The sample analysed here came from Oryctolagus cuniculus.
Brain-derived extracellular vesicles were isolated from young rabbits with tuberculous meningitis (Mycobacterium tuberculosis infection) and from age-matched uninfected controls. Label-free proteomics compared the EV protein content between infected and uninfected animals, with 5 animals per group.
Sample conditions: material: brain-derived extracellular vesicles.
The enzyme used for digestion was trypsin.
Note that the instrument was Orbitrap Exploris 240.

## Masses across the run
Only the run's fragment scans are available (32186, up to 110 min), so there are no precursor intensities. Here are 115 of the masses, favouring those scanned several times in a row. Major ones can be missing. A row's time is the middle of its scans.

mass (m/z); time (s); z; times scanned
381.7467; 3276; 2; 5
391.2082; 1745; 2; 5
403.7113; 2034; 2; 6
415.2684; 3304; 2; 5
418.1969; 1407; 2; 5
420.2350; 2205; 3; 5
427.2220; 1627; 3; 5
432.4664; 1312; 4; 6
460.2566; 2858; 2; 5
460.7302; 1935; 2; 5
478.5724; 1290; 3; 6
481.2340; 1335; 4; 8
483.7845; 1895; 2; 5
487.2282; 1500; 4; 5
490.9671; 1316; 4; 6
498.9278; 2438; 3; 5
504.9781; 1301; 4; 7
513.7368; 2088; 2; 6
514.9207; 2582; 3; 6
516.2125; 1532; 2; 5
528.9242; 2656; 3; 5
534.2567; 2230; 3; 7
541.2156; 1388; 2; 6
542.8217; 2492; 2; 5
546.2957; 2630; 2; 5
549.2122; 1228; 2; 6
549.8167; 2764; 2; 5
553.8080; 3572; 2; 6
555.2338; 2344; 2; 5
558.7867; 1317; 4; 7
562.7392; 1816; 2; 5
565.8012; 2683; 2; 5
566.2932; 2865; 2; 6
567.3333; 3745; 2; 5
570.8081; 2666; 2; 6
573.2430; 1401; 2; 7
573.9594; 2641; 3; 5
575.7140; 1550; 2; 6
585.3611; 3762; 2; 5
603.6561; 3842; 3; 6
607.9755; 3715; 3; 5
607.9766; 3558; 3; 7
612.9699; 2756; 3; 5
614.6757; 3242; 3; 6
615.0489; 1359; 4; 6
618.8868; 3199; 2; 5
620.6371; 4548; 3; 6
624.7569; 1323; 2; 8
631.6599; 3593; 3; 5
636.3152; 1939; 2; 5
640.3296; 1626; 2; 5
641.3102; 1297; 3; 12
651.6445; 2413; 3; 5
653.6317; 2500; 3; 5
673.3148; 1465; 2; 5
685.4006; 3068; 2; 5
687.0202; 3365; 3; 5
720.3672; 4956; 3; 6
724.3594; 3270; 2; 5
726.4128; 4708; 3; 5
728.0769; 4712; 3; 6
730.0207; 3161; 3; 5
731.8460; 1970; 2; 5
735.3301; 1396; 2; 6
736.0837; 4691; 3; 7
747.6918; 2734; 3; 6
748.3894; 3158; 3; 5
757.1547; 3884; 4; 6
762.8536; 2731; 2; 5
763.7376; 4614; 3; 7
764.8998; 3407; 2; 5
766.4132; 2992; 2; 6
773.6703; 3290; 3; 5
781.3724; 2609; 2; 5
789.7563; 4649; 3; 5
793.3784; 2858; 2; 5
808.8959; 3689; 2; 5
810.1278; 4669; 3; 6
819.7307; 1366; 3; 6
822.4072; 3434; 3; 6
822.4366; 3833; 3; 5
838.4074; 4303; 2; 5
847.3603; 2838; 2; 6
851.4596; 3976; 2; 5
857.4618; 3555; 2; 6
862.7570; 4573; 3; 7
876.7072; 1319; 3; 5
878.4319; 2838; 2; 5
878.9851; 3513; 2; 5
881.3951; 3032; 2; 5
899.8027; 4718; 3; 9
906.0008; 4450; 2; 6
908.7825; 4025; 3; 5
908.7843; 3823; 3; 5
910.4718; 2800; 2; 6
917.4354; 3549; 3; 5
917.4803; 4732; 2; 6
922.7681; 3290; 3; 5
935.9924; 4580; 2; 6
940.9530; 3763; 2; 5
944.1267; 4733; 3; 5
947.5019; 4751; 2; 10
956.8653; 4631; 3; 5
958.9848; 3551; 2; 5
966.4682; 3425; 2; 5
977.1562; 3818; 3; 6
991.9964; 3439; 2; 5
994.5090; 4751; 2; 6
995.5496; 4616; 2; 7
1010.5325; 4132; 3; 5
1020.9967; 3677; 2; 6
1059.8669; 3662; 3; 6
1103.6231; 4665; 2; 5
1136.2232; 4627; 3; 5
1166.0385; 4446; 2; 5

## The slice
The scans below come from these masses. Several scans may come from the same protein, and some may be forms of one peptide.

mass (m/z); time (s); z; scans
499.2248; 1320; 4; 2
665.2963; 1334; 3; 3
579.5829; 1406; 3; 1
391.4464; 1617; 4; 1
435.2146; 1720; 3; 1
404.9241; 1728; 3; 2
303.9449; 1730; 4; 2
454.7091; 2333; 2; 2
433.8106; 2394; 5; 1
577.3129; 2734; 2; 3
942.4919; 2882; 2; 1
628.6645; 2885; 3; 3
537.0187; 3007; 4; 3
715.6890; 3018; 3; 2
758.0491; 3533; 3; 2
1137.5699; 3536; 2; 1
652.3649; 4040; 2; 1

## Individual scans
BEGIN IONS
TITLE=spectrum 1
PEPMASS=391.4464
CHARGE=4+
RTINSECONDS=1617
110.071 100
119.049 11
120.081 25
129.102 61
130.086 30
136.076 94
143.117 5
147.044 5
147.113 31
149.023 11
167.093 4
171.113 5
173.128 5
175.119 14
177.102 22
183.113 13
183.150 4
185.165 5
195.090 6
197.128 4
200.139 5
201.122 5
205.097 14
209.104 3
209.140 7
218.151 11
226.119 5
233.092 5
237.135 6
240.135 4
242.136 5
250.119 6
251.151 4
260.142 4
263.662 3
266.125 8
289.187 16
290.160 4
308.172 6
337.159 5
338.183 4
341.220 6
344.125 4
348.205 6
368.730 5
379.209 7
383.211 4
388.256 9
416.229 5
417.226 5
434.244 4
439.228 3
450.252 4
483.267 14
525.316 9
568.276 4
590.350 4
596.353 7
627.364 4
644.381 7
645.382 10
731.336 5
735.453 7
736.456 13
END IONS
Sequence: MKETAENYLGHAAK (prob. 0.90)
Peak assignments: 110.07 [Imm-H], 129.10 [y1-H2O+], 130.09 [y1-NH3+], 136.08 [Imm-Y], 143.12 [internal LG-CO], 147.11 [y1+], 167.09 [internal GH-CO], 171.11 [internal LG], 195.09 [internal GH], 200.14 [y2-H2O+], 201.12 [y2-NH3+], 209.10 [internal HA], 218.15 [y2+], 242.14 [y5++], 260.14 [b2+], 266.13 [internal GHA], 289.19 [y3+], 308.17 [internal LGH], 337.16 [internal GHAA], 379.21 [internal LGHA], 483.27 [y5+], 596.35 [y6+]
Apparently also in the isolation window: KGFTPLHVAAK [z=3] - 388.26 [y4+], 525.32 [y5+], 644.38 [b6+], 735.45 [y7+]

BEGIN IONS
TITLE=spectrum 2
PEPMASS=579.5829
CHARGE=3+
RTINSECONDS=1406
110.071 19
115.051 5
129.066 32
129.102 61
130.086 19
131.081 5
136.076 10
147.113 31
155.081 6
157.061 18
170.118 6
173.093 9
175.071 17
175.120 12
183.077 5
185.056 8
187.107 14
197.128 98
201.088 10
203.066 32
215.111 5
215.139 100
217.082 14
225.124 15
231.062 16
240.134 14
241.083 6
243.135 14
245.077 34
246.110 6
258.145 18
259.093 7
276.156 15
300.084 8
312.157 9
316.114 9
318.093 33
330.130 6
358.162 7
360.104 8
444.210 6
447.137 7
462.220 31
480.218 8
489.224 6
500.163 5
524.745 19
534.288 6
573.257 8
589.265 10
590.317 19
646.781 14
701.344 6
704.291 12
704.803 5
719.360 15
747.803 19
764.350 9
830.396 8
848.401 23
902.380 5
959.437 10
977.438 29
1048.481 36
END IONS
Sequence: EISDDEAEEEKGEEK (prob. 0.99)
Peak assignments: 129.10 [y1-H2O+], 130.09 [y1-NH3+], 147.11 [y1+], 173.09 [internal EA-CO], 175.07 [internal SD-CO], 183.08 [internal EA-H2O], 185.06 [internal SD-H2O], 201.09 [internal EA], 203.07 [internal SD], 215.14 [a2+], 217.08 [internal DE-CO], 225.12 [b2-H2O+], 231.06 [internal DD], 241.08 [internal EE-H2O], 243.14 [b2+], 245.08 [internal DE], 258.15 [y2-H2O+], 259.09 [internal EE], 276.16 [y2+], 300.08 [internal SDD-H2O], 312.16 [b3-H2O+], 316.11 [internal DEA], 318.09 [internal SDD], 330.13 [internal EAE], 360.10 [internal DDE], 444.21 [y4-H2O+], 447.14 [internal SDDE], 462.22 [y4+], 480.22 [y8-H2O++], 489.22 [y8++], 524.75 [y9++], 589.27 [y10++], 590.32 [y5+], 646.78 [y11++], 701.34 [y6-H2O+], 704.29 [y12++], 719.36 [y6+], 747.80 [y13++], 830.40 [y7-H2O+], 848.40 [y7+], 959.44 [y8-H2O+], 977.44 [y8+], 1048.48 [y9+]

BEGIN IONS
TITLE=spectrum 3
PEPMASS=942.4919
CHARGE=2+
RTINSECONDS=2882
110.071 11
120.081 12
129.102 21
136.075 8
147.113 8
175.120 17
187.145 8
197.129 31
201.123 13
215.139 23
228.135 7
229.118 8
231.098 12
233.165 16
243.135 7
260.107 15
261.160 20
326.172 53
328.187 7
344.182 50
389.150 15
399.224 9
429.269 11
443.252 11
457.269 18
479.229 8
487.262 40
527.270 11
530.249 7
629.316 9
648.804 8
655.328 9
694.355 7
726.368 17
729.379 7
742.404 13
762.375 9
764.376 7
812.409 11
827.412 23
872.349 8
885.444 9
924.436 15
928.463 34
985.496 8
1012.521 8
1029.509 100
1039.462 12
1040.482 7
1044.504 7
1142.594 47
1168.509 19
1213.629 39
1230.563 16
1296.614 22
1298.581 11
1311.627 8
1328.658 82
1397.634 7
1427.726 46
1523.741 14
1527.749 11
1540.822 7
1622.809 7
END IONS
Sequence: ITEIVDAITTTAQSHQR (prob. 0.99)
Peak assignments: 110.07 [Imm-H], 175.12 [y1+], 187.15 [a2+], 197.13 [b2-H2O+], 215.14 [b2+], 231.10 [internal TE], 243.14 [internal EI], 326.17 [b3-H2O+], 328.19 [internal IVD], 344.18 [b3+], 399.22 [internal IVDA], 429.27 [a4+], 443.25 [internal TEIV], 457.27 [b4+], 527.27 [y4+], 655.33 [y5+], 726.37 [y6+], 742.40 [b7+], 827.41 [y7+], 928.46 [y8+], 1029.51 [y9+], 1142.59 [y10+], 1213.63 [y11+], 1311.63 [y12-NH3+], 1328.66 [y12+], 1427.73 [y13+], 1540.82 [y14+]

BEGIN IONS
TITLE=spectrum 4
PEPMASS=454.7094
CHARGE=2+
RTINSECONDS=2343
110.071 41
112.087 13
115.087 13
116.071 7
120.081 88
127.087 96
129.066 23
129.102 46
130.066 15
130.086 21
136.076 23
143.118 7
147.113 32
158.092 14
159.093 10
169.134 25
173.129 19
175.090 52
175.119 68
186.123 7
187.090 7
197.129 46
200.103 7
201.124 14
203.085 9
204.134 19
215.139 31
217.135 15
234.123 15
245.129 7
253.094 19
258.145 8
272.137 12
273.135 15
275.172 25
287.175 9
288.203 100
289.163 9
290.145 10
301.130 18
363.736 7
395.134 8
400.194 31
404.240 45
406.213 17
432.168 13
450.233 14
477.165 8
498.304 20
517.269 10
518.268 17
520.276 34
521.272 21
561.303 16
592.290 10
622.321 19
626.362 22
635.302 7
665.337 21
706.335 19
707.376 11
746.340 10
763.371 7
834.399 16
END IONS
Sequence: AMNWMAGK (prob. 0.99)
Peak assignments: 129.10 [y1-H2O+], 130.09 [y1-NH3+], 147.11 [y1+], 159.09 [Imm-W], 175.09 [a2+], 186.12 [y2-H2O+], 203.09 [b2+], 204.13 [y2+], 258.15 [y3-NH3+], 275.17 [y3+], 406.21 [y4+], 592.29 [y5+], 706.34 [y6+]
Apparently also in the isolation window: LRLDQLTASSTR [z=3] - 175.12 [y1+], 450.23 [y4+], 498.30 [b4+], 521.27 [y5+], 622.32 [y6+], 626.36 [b5+]

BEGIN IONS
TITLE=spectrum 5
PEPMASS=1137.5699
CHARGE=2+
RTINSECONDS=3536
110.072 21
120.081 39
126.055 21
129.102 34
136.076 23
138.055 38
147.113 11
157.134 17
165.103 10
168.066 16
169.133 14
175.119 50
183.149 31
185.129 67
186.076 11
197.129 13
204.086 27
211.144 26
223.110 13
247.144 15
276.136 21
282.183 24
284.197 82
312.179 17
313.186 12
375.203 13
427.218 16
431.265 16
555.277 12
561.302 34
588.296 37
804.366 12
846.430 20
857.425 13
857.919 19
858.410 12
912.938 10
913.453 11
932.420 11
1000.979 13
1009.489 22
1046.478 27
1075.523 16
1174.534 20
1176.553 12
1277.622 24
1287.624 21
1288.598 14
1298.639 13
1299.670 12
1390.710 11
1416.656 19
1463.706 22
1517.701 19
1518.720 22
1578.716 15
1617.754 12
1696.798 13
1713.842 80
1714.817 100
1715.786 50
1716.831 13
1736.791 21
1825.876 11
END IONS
Sequence: ALVFQPVTELQNQTDFEHR with an M+2 precursor (prob. 0.90); else ALVFQ(+0.98)PVTELQNQTDFEHR with an M+1 precursor (prob. 0.05)
Peak assignments, assuming the first: 110.07 [Imm-H], 120.08 [Imm-F], 157.13 [a2+], 175.12 [y1+], 185.13 [b2+], 284.20 [b3+], 312.18 [y2+], 375.20 [internal VFQ], 427.22 [internal PVTE], 431.27 [b4+], 588.30 [y4+], 804.37 [y6+], 857.43 [y14++], 857.92 [y14++ isotope], 912.94 [y15-NH3++], 932.42 [y7+], 1046.48 [y8+], 1174.53 [y9+], 1287.62 [y10+], 1416.66 [y11+], 1517.70 [y12+], 1696.80 [y14-NH3+], 1713.84 [y14+]

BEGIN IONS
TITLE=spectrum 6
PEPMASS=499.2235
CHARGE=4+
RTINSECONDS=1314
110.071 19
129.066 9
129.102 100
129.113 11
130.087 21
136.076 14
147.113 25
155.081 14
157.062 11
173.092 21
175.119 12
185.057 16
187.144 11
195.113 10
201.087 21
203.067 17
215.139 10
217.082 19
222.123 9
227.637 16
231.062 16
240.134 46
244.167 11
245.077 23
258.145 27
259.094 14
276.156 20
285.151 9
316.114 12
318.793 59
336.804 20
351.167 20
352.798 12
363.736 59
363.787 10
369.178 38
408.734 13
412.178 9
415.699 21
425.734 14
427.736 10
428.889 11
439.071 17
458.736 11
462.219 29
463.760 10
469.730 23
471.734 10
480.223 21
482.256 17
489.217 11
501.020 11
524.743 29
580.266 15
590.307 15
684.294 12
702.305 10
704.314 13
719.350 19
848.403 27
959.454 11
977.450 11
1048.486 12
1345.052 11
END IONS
Relative to scan 2, this peptide measures about 257.14 Da heavier. Recurring here: scan 2's y4+, y5+, y6+, y7+, y8+, y8++, y9+ and y9++.
Sequence: EKEISDDEAEEEKGEEK (prob. 0.99)
Peak assignments: 129.10 [y1-H2O+], 130.09 [y1-NH3+], 147.11 [y1+], 240.13 [b2-H2O+], 258.15 [b2+], 276.16 [y2+], 285.15 [b5-H2O++], 316.11 [internal DEA], 369.18 [b3-H2O+], 415.70 [y7-H2O++], 462.22 [y4+], 480.22 [y8-H2O++], 482.26 [b4-H2O+], 489.22 [y8++], 524.74 [y9++], 580.27 [y10-H2O++], 590.31 [y5+], 719.35 [y6+], 848.40 [y7+], 977.45 [y8+], 1048.49 [y9+]

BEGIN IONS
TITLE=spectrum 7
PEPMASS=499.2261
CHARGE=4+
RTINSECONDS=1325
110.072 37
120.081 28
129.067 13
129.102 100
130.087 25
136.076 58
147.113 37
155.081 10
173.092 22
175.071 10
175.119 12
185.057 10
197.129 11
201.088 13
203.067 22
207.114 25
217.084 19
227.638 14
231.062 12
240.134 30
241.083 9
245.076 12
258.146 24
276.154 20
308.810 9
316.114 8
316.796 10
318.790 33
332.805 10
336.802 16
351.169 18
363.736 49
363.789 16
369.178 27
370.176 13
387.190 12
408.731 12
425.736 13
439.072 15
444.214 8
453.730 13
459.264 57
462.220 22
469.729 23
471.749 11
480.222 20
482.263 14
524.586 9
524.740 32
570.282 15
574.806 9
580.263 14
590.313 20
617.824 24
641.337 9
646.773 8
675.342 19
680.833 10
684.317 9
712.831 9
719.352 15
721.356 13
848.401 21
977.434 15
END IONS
Same precursor as scan 6 and at about the same time. Recurring here: scan 6's y1+, y2+, y4+, y5+, y6+, y7+, y8+ and y9++.
Sequence: EKEISDDEAEEEKGEEK (prob. 0.99)
Peak assignments: 129.10 [y1-H2O+], 130.09 [y1-NH3+], 147.11 [y1+], 240.13 [b2-H2O+], 258.15 [b2+], 276.15 [y2+], 316.11 [internal DEA], 369.18 [b3-H2O+], 387.19 [b3+], 444.21 [y4-H2O+], 462.22 [y4+], 480.22 [y8-H2O++], 482.26 [b4-H2O+], 524.74 [y9++], 570.28 [b5-NH3+], 580.26 [y10-H2O++], 590.31 [y5+], 646.77 [y11++], 684.32 [b6-H2O+], 719.35 [y6+], 848.40 [y7+], 977.43 [y8+]

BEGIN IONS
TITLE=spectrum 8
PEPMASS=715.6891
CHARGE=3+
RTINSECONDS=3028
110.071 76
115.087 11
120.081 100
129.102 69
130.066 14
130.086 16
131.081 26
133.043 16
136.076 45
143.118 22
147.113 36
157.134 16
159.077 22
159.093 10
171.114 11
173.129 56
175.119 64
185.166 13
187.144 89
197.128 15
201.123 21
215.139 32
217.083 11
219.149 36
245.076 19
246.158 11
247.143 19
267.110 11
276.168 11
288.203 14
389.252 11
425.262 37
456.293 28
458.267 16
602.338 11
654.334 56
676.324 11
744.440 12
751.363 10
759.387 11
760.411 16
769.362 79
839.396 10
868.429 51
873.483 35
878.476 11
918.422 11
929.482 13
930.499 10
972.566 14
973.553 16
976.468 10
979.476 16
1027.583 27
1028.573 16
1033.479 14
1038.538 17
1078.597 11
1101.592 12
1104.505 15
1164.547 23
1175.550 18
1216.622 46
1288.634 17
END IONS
Sequence: VFFVHEGYQGLVDGGDHIR (prob. 0.99)
Peak assignments: 110.07 [Imm-H], 120.08 [Imm-F], 136.08 [Imm-Y], 175.12 [y1+], 219.15 [a2+], 247.14 [b2+], 288.20 [y2+], 425.26 [y3+], 654.33 [y6+], 759.39 [b6+], 769.36 [y7+], 868.43 [y8+], 979.48 [b8+], 1038.54 [y10+], 1164.55 [b10+]
Apparently also in the isolation window: SADESGQALLAAGHYASDEVR [z=3] - 159.08 [b2+], 676.32 [y6+], 839.40 [y7+], 1104.51 [y10+], 1175.55 [y11+], 1288.63 [y12+]

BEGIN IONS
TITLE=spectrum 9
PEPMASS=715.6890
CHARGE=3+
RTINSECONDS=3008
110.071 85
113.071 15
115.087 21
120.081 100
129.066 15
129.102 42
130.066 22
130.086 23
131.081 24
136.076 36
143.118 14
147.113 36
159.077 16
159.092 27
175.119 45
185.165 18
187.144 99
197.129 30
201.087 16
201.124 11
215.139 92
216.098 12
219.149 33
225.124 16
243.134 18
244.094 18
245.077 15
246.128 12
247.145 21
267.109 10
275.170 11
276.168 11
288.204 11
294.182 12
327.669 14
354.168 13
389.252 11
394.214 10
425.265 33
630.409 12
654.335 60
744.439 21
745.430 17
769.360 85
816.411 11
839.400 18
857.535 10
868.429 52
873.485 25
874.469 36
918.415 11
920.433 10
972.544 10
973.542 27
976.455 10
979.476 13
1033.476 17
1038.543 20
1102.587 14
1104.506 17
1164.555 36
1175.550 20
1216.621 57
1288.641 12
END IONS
The same precursor as scan 8 and at about the same time. Shared peaks include that scan's b10+, y1+, y2+, y3+, y6+, y7+, y8+ and y10+.
Sequence: VFFVHEGYQGLVDGGDHIR (prob. 0.99)
Peak assignments: 110.07 [Imm-H], 120.08 [Imm-F], 136.08 [Imm-Y], 175.12 [y1+], 219.15 [a2+], 247.15 [b2+], 267.11 [internal HE], 288.20 [y2+], 327.67 [y6++], 394.21 [b3+], 425.27 [y3+], 654.34 [y6+], 769.36 [y7+], 816.41 [b7+], 868.43 [y8+], 920.43 [b17-H2O++], 979.48 [b8+], 1038.54 [y10+], 1164.56 [b10+]
Apparently also in the isolation window: SADESGQALLAAGHYASDEVR [z=3] - 159.08 [b2+], 976.46 [y8+], 1033.48 [y9+], 1104.51 [y10+], 1175.55 [y11+]

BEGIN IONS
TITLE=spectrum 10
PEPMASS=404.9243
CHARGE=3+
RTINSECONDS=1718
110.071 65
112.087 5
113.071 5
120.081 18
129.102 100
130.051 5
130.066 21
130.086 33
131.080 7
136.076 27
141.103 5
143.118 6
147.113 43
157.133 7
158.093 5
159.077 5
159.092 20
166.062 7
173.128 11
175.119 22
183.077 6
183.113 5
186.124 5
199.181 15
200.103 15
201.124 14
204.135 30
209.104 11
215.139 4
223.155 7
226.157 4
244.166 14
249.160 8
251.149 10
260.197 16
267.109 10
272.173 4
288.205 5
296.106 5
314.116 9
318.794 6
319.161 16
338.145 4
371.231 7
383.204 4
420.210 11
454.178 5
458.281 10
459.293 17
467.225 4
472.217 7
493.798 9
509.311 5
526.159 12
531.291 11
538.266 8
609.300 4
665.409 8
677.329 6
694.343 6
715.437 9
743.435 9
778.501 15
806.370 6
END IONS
Sequence: LLAHIRPPAPK (prob. 0.99)
Peak assignments: 110.07 [Imm-H], 112.09 [Imm-R-NH3], 129.10 [y1-H2O+], 130.09 [y1-NH3+], 147.11 [y1+], 199.18 [a2+], 226.16 [y2-H2O+], 244.17 [y2+], 458.28 [y8++], 493.80 [y9++], 509.31 [y5+], 665.41 [y6+], 778.50 [y7+]

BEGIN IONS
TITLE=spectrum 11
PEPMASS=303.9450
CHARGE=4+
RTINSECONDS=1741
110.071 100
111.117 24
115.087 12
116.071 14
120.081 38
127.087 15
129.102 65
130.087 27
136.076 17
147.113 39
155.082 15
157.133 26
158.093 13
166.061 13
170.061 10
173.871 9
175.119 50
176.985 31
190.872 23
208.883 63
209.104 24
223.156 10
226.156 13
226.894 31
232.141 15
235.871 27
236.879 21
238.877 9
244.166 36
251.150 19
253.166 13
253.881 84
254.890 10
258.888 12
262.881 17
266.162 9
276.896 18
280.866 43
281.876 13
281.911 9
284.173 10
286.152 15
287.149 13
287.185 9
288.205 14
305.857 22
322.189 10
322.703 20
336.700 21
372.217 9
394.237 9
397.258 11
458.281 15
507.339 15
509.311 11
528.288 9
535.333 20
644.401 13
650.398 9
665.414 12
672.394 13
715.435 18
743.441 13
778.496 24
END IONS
The same neutral mass as scan 10, in a different charge state and at about the same time. The peaks in common include that scan's y1+, y2+, y5+, y6+, y7+ and y8++.
Sequence: LLAHIRPPAPK (prob. 0.99)
Peak assignments: 110.07 [Imm-H], 129.10 [y1-H2O+], 130.09 [y1-NH3+], 147.11 [y1+], 226.16 [y2-H2O+], 244.17 [y2+], 305.86 [y8+++], 322.19 [internal LAH], 458.28 [y8++], 509.31 [y5+], 665.41 [y6+], 778.50 [y7+]

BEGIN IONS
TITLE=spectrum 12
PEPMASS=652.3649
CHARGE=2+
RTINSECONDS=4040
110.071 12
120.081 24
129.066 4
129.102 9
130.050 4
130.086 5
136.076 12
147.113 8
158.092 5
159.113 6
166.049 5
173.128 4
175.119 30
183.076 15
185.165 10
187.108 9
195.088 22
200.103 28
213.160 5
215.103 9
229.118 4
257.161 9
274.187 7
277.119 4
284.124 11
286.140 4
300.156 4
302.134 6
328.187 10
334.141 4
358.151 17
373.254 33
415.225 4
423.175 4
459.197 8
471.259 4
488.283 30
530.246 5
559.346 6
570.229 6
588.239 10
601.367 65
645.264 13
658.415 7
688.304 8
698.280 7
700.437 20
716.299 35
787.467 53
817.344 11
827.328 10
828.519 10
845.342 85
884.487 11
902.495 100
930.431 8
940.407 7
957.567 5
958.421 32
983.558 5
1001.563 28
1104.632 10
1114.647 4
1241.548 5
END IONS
Sequence: AQFEGIVADLIK (prob. 0.90)
Peak assignments: 120.08 [Imm-F], 129.10 [y1-H2O+], 130.09 [y1-NH3+], 147.11 [y1+], 183.08 [b2-NH3+], 200.10 [b2+], 559.35 [y5+], 658.42 [y6+], 828.52 [y8+], 957.57 [y9+], 1104.63 [y10+]

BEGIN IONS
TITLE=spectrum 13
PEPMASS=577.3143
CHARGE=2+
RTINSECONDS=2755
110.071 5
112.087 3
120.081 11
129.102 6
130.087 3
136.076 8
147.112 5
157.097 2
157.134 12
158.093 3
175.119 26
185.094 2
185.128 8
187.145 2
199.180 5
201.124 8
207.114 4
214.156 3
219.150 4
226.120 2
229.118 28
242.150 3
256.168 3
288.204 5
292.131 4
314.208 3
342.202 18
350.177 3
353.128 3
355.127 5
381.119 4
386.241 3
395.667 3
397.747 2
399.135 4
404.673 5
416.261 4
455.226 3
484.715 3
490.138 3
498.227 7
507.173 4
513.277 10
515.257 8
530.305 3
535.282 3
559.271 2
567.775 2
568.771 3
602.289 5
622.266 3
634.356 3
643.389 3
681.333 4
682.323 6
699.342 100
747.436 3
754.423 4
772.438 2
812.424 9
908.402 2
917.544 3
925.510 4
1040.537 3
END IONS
Sequence: IDIIPSPQDR (prob. 0.50); else LDIIPSPQDR (prob. 0.50)
Peak assignments, assuming the first: 112.09 [Imm-R-NH3], 157.10 [internal PS-CO], 158.09 [y1-NH3+], 175.12 [y1+], 185.09 [internal PS], 201.12 [a2+], 226.12 [internal PQ], 229.12 [b2+], 314.21 [a3+], 342.20 [b3+], 350.18 [y6++], 498.23 [y4-NH3+], 515.26 [y4+], 602.29 [y5+], 681.33 [y6-H2O+], 699.34 [y6+], 812.42 [y7+], 925.51 [y8+], 1040.54 [y9+]

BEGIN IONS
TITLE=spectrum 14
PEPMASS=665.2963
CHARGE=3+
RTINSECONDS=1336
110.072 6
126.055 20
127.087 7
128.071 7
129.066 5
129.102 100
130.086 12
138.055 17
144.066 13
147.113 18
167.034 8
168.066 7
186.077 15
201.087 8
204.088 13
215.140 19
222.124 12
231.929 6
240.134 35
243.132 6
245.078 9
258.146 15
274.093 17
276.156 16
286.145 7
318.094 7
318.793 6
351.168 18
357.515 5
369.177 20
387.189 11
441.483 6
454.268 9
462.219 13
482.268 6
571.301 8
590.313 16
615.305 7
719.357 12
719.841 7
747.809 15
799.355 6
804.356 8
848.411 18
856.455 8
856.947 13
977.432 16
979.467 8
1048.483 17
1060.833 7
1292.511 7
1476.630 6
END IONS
Same neutral mass as scan 6, in a different charge state and at about the same time. The peaks in common include scan 6's y1+, y2+, y4+, y5+, y6+, y7+, y8+ and y9+.
Sequence: EKEISDDEAEEEKGEEK (prob. 0.99)
Peak assignments: 129.10 [y1-H2O+], 130.09 [y1-NH3+], 147.11 [y1+], 240.13 [b2-H2O+], 258.15 [b2+], 276.16 [y2+], 318.09 [internal SDD], 369.18 [b3-H2O+], 387.19 [b3+], 462.22 [y4+], 482.27 [b4-H2O+], 590.31 [y5+], 719.36 [y6+], 747.81 [y13++], 799.36 [b7-H2O+], 804.36 [y14++], 848.41 [y7+], 977.43 [y8+], 1048.48 [y9+]

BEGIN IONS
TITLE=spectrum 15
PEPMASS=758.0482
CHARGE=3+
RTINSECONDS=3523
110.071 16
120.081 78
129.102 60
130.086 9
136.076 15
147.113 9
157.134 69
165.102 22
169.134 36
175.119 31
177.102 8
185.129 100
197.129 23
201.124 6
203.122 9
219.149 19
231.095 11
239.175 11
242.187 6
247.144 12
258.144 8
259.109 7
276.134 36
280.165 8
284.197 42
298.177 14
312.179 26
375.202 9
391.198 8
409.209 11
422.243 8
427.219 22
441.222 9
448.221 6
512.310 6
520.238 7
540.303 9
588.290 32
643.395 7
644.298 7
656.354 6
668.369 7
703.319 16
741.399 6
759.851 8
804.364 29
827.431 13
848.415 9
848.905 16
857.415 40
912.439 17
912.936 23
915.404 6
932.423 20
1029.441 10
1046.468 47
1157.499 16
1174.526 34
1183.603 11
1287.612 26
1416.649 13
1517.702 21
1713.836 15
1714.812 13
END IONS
Sequence: ALVFQPVTELQNQTDFEHR (prob. 0.99)
Peak assignments: 110.07 [Imm-H], 120.08 [Imm-F], 157.13 [a2+], 169.13 [internal PV-CO], 175.12 [y1+], 185.13 [b2+], 197.13 [internal PV], 201.12 [internal VT], 219.15 [internal VF-CO], 247.14 [internal VF], 276.13 [internal FQ], 280.17 [internal PVT-H2O], 284.20 [b3+], 298.18 [internal PVT], 312.18 [y2+], 375.20 [internal VFQ], 427.22 [internal PVTE], 441.22 [y3+], 540.30 [internal PVTEL], 588.29 [y4+], 703.32 [y5+], 804.36 [y6+], 848.42 [y14-H2O++], 848.91 [y14-NH3++], 857.42 [y14++], 912.44 [y15-H2O++], 912.94 [y15-NH3++], 915.40 [y7-NH3+], 932.42 [y7+], 1029.44 [y8-NH3+], 1046.47 [y8+], 1157.50 [y9-NH3+], 1174.53 [y9+], 1287.61 [y10+], 1416.65 [y11+], 1517.70 [y12+], 1713.84 [y14+]
Apparently also in the isolation window: GFKDQIYEIFQK [z=2] - 147.11 [y1+], 422.24 [y3+], 448.22 [b4+], 827.43 [y6+], 1183.60 [y9+]

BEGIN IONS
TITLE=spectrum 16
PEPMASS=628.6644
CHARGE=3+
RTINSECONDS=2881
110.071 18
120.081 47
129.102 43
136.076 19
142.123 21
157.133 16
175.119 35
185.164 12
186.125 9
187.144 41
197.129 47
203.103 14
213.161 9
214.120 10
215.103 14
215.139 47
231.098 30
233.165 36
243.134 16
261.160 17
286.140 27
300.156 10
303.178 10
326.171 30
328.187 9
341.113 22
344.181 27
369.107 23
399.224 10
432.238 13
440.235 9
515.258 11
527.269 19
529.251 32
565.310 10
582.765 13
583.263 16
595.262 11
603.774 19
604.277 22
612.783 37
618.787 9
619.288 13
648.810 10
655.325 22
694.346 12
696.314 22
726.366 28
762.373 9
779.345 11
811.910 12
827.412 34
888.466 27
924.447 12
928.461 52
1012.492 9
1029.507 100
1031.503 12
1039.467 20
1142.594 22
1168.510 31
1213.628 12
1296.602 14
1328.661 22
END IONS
The same neutral mass as scan 3, in a different charge state and at about the same time. Recurring here: scan 3's y5+, y6+, y7+, y8+, y9+, y10+, y11+ and y12+.
Sequence: ITEIVDAITTTAQSHQR (prob. 0.99)
Peak assignments: 110.07 [Imm-H], 175.12 [y1+], 185.16 [internal IV-CO], 187.14 [a2+], 197.13 [b2-H2O+], 203.10 [internal TT], 213.16 [internal IV], 215.10 [internal VD], 215.14 [b2+], 231.10 [internal TE], 243.13 [internal EI], 286.14 [internal VDA], 300.16 [internal DAI], 303.18 [y2+], 326.17 [b3-H2O+], 328.19 [internal IVD], 344.18 [b3+], 399.22 [internal IVDA], 440.24 [y3+], 515.26 [y9++], 527.27 [y4+], 655.33 [y5+], 726.37 [y6+], 827.41 [y7+], 928.46 [y8+], 1029.51 [y9+], 1142.59 [y10+], 1213.63 [y11+], 1328.66 [y12+]
Apparently also in the isolation window: IFVGGIKEDTEEYNLR [z=3] - 261.16 [b2+], 565.31 [y4+], 924.45 [y7+], 1039.47 [y8+], 1168.51 [y9+], 1296.60 [y10+]

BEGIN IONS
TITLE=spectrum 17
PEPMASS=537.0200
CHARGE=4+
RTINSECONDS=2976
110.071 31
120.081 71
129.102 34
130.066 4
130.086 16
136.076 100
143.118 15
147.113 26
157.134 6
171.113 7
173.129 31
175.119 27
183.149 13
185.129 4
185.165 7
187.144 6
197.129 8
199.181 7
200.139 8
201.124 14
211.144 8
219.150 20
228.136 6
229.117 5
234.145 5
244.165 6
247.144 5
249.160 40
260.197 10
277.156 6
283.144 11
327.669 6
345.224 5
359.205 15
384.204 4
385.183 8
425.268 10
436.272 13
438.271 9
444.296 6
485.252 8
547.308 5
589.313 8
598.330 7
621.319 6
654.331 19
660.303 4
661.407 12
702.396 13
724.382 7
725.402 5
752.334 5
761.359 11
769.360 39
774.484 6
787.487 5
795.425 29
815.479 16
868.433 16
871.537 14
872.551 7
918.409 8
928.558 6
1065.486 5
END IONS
Same neutral mass as scan 8, in a different charge state. Shared peaks include scan 8's b2+, y1+, y3+, y6+, y7+ and y8+.
Sequence: VFFVHEGYQGLVDGGDHIR (prob. 0.90)
Peak assignments: 110.07 [Imm-H], 120.08 [Imm-F], 136.08 [Imm-Y], 175.12 [y1+], 219.15 [a2+], 247.14 [b2+], 327.67 [y6++], 384.20 [internal FVH], 385.18 [y7++], 425.27 [y3+], 654.33 [y6+], 752.33 [y7-NH3+], 769.36 [y7+], 868.43 [y8+]

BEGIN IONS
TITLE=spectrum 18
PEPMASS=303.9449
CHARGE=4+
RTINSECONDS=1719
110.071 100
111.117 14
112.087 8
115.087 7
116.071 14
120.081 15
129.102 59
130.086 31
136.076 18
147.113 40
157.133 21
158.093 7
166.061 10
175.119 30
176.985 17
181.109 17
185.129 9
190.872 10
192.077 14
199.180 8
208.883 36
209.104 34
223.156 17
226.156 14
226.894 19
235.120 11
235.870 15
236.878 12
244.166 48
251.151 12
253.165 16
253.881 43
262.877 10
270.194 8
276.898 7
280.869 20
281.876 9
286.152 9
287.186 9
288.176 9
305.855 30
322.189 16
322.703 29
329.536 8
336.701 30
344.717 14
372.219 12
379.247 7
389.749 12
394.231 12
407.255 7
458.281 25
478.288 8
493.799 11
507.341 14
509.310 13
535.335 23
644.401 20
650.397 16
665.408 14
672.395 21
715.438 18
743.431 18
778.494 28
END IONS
The same precursor as scan 11 and at about the same time. Recurring here: that scan's y1+, y2+, y5+, y6+, y7+, y8++ and y8+++.
Sequence: LLAHIRPPAPK (prob. 0.99)
Peak assignments: 110.07 [Imm-H], 112.09 [Imm-R-NH3], 129.10 [y1-H2O+], 130.09 [y1-NH3+], 147.11 [y1+], 199.18 [a2+], 226.16 [y2-H2O+], 244.17 [y2+], 305.86 [y8+++], 322.19 [internal LAH], 329.54 [y9+++], 389.75 [y7++], 407.26 [internal HIR], 458.28 [y8++], 478.29 [internal AHIR], 493.80 [y9++], 509.31 [y5+], 665.41 [y6+], 778.49 [y7+]

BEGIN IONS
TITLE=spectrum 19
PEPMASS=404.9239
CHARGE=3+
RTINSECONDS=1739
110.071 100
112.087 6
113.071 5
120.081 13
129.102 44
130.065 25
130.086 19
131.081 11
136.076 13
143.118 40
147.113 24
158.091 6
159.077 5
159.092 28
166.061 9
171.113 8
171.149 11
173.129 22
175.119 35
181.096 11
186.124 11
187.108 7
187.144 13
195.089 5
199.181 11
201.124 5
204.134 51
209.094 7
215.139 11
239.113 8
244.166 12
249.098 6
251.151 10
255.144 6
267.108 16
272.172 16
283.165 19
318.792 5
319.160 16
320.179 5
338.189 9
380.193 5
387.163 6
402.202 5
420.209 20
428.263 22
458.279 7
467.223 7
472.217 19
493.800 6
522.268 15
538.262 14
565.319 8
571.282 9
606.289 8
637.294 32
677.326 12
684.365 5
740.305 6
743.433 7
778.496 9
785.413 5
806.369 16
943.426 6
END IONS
Same neutral mass as scan 18, at another charge and at about the same time. The peaks in common include that scan's y1+, y2+, y7+, y8++ and y9++.
Sequence: LLAHIRPPAPK (prob. 0.99)
Peak assignments: 110.07 [Imm-H], 112.09 [Imm-R-NH3], 129.10 [y1-H2O+], 130.09 [y1-NH3+], 147.11 [y1+], 199.18 [a2+], 244.17 [y2+], 458.28 [y8++], 493.80 [y9++], 778.50 [y7+]

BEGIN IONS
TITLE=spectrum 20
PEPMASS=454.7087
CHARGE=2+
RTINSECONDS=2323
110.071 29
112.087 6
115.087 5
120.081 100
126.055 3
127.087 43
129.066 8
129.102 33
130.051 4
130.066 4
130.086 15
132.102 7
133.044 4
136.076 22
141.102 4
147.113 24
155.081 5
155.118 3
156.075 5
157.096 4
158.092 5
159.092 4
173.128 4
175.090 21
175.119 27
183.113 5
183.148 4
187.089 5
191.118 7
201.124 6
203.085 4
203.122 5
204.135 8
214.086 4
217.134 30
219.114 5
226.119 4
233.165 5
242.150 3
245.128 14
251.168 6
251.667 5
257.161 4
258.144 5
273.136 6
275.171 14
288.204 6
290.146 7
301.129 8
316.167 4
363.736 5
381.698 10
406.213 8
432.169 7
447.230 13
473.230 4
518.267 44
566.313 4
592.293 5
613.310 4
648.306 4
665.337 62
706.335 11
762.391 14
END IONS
Same precursor as scan 4 and at about the same time. The peaks in common include scan 4's b2+, y1+, y2+, y3+, y4+, y5+ and y6+.
Sequence: AMNWMAGK (prob. 0.99)
Peak assignments: 129.10 [y1-H2O+], 130.09 [y1-NH3+], 147.11 [y1+], 159.09 [Imm-W], 175.09 [a2+], 203.09 [b2+], 204.14 [y2+], 257.16 [y3-H2O+], 258.14 [y3-NH3+], 275.17 [y3+], 406.21 [y4+], 592.29 [y5+], 706.34 [y6+]
Apparently also in the isolation window: FPFAANSR [z=2] - 175.12 [y1+], 245.13 [b2+], 447.23 [y4+], 518.27 [y5+], 665.34 [y6+], 762.39 [y7+]

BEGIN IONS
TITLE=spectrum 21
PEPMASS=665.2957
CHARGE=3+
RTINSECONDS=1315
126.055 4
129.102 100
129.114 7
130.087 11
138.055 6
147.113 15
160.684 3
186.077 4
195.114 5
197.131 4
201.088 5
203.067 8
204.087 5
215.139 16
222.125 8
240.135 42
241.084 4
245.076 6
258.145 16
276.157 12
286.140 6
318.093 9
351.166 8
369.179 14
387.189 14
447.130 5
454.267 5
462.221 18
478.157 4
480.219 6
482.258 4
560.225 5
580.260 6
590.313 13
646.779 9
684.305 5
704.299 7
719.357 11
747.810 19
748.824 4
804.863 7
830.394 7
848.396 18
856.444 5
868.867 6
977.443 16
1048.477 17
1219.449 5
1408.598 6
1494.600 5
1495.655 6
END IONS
The same neutral mass as scan 6, in a different charge state and at about the same time. Shared peaks include scan 6's y1+, y2+, y4+, y5+, y6+, y7+, y8+ and y9+.
Sequence: EKEISDDEAEEEKGEEK (prob. 0.99)
Peak assignments: 129.10 [y1-H2O+], 130.09 [y1-NH3+], 147.11 [y1+], 201.09 [internal EA], 203.07 [internal SD], 240.14 [b2-H2O+], 245.08 [internal DE], 258.15 [b2+], 276.16 [y2+], 318.09 [internal SDD], 369.18 [b3-H2O+], 387.19 [b3+], 462.22 [y4+], 480.22 [y8-H2O++], 482.26 [b4-H2O+], 580.26 [y10-H2O++], 590.31 [y5+], 646.78 [y11++], 704.30 [y12++], 719.36 [y6+], 747.81 [y13++], 830.39 [y7-H2O+], 848.40 [y7+], 868.87 [y15++], 977.44 [y8+], 1048.48 [y9+], 1494.60 [y13+]

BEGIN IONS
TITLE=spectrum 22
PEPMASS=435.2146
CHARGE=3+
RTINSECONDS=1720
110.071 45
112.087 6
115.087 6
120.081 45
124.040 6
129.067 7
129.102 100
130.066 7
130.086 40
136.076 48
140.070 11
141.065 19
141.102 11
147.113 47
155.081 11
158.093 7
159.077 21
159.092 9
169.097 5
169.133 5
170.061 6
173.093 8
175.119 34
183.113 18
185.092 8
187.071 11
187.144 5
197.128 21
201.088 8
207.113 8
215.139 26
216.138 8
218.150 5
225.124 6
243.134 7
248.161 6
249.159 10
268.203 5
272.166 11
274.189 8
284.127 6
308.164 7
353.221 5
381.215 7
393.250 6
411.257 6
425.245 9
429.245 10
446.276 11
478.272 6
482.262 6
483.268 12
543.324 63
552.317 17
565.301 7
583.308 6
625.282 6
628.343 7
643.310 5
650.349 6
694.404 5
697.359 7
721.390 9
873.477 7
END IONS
Relative to scan 1, this peptide measures about 259.13 Da lighter. Shared peaks include that scan's y1+, y2+ and y5+.
Sequence: ETAENYLGHAAK (prob. 0.90)
Peak assignments: 110.07 [Imm-H], 129.10 [y1-H2O+], 130.09 [y1-NH3+], 136.08 [Imm-Y], 147.11 [y1+], 218.15 [y2+], 284.13 [b3-H2O+], 483.27 [y5+]

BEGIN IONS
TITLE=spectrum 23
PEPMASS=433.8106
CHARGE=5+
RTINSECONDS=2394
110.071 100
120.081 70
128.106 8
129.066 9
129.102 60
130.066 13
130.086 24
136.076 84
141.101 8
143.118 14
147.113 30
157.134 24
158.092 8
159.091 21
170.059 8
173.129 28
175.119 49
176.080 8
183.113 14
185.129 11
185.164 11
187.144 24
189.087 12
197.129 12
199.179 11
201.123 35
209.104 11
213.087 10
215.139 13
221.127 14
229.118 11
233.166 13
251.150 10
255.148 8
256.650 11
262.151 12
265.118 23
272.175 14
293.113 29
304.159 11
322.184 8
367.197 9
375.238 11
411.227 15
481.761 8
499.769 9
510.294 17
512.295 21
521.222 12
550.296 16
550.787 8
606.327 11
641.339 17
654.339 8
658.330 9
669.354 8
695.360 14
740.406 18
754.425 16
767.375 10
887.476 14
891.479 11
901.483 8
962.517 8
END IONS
Sequence: YEIDLDTSEHAHLEHISR (prob. 0.99)
Peak assignments: 110.07 [Imm-H], 136.08 [Imm-Y], 158.09 [y1-NH3+], 175.12 [y1+], 256.65 [y4++], 262.15 [y2+], 265.12 [a2+], 293.11 [b2+], 367.20 [y9+++], 375.24 [y3+], 481.76 [y8++], 512.30 [y4+], 521.22 [b4+], 550.30 [y9++], 641.34 [y5+], 658.33 [y11++], 754.43 [y6+], 891.48 [y7+], 962.52 [y8+]

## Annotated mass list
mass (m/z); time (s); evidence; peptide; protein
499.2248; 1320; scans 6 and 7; EKEISDDEAEEEKGEEK; HSP90AB1
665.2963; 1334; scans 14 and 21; EKEISDDEAEEEKGEEK; HSP90AB1
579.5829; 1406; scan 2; EISDDEAEEEKGEEK; HSP90AB1
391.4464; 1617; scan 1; MKETAENYLGHAAK; HSPA9
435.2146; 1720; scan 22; ETAENYLGHAAK; HSPA9
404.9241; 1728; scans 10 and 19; LLAHIRPPAPK; PFKM
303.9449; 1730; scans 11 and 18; LLAHIRPPAPK; PFKM
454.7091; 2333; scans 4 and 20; AMNWMAGK; PFKM
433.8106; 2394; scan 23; YEIDLDTSEHAHLEHISR; PFKM
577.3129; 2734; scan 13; IDIIPSPQDR (I or L uncertain); HSP90AB1
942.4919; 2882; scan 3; ITEIVDAITTTAQSHQR; PFKM
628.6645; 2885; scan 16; ITEIVDAITTTAQSHQR; PFKM
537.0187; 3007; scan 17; VFFVHEGYQGLVDGGDHIR; PFKM
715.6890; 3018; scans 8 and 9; VFFVHEGYQGLVDGGDHIR; PFKM
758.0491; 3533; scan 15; ALVFQPVTELQNQTDFEHR; PFKM
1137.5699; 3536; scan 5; ALVFQPVTELQNQTDFEHR with an M+2 precursor; PFKM
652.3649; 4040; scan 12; AQFEGIVADLIK; HSPA9

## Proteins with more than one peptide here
- Scans 1, 12 and 22: 3 peptides of Stress-70 protein, mitochondrial (HSPA9, G1SRF7). These scans cover residues 174-187 and 349-360 of its 679 residues.
- Scans 2, 6, 7, 13, 14 and 21: 3 peptides of Heat shock protein HSP 90-beta (HSP90AB1, P30947). These scans cover residues 73-82 and 222-238 of its 726 residues.
- Scans 3, 4, 5, 8, 9, 10, 11, 15, 16, 17, 18, 19, 20 and 23: 6 peptides of ATP-dependent 6-phosphofructokinase, muscle type (PFKM, P00511). These scans cover residues 48-66, 185-201, 387-397, 683-690, 717-735 and 755-772 of its 780 residues.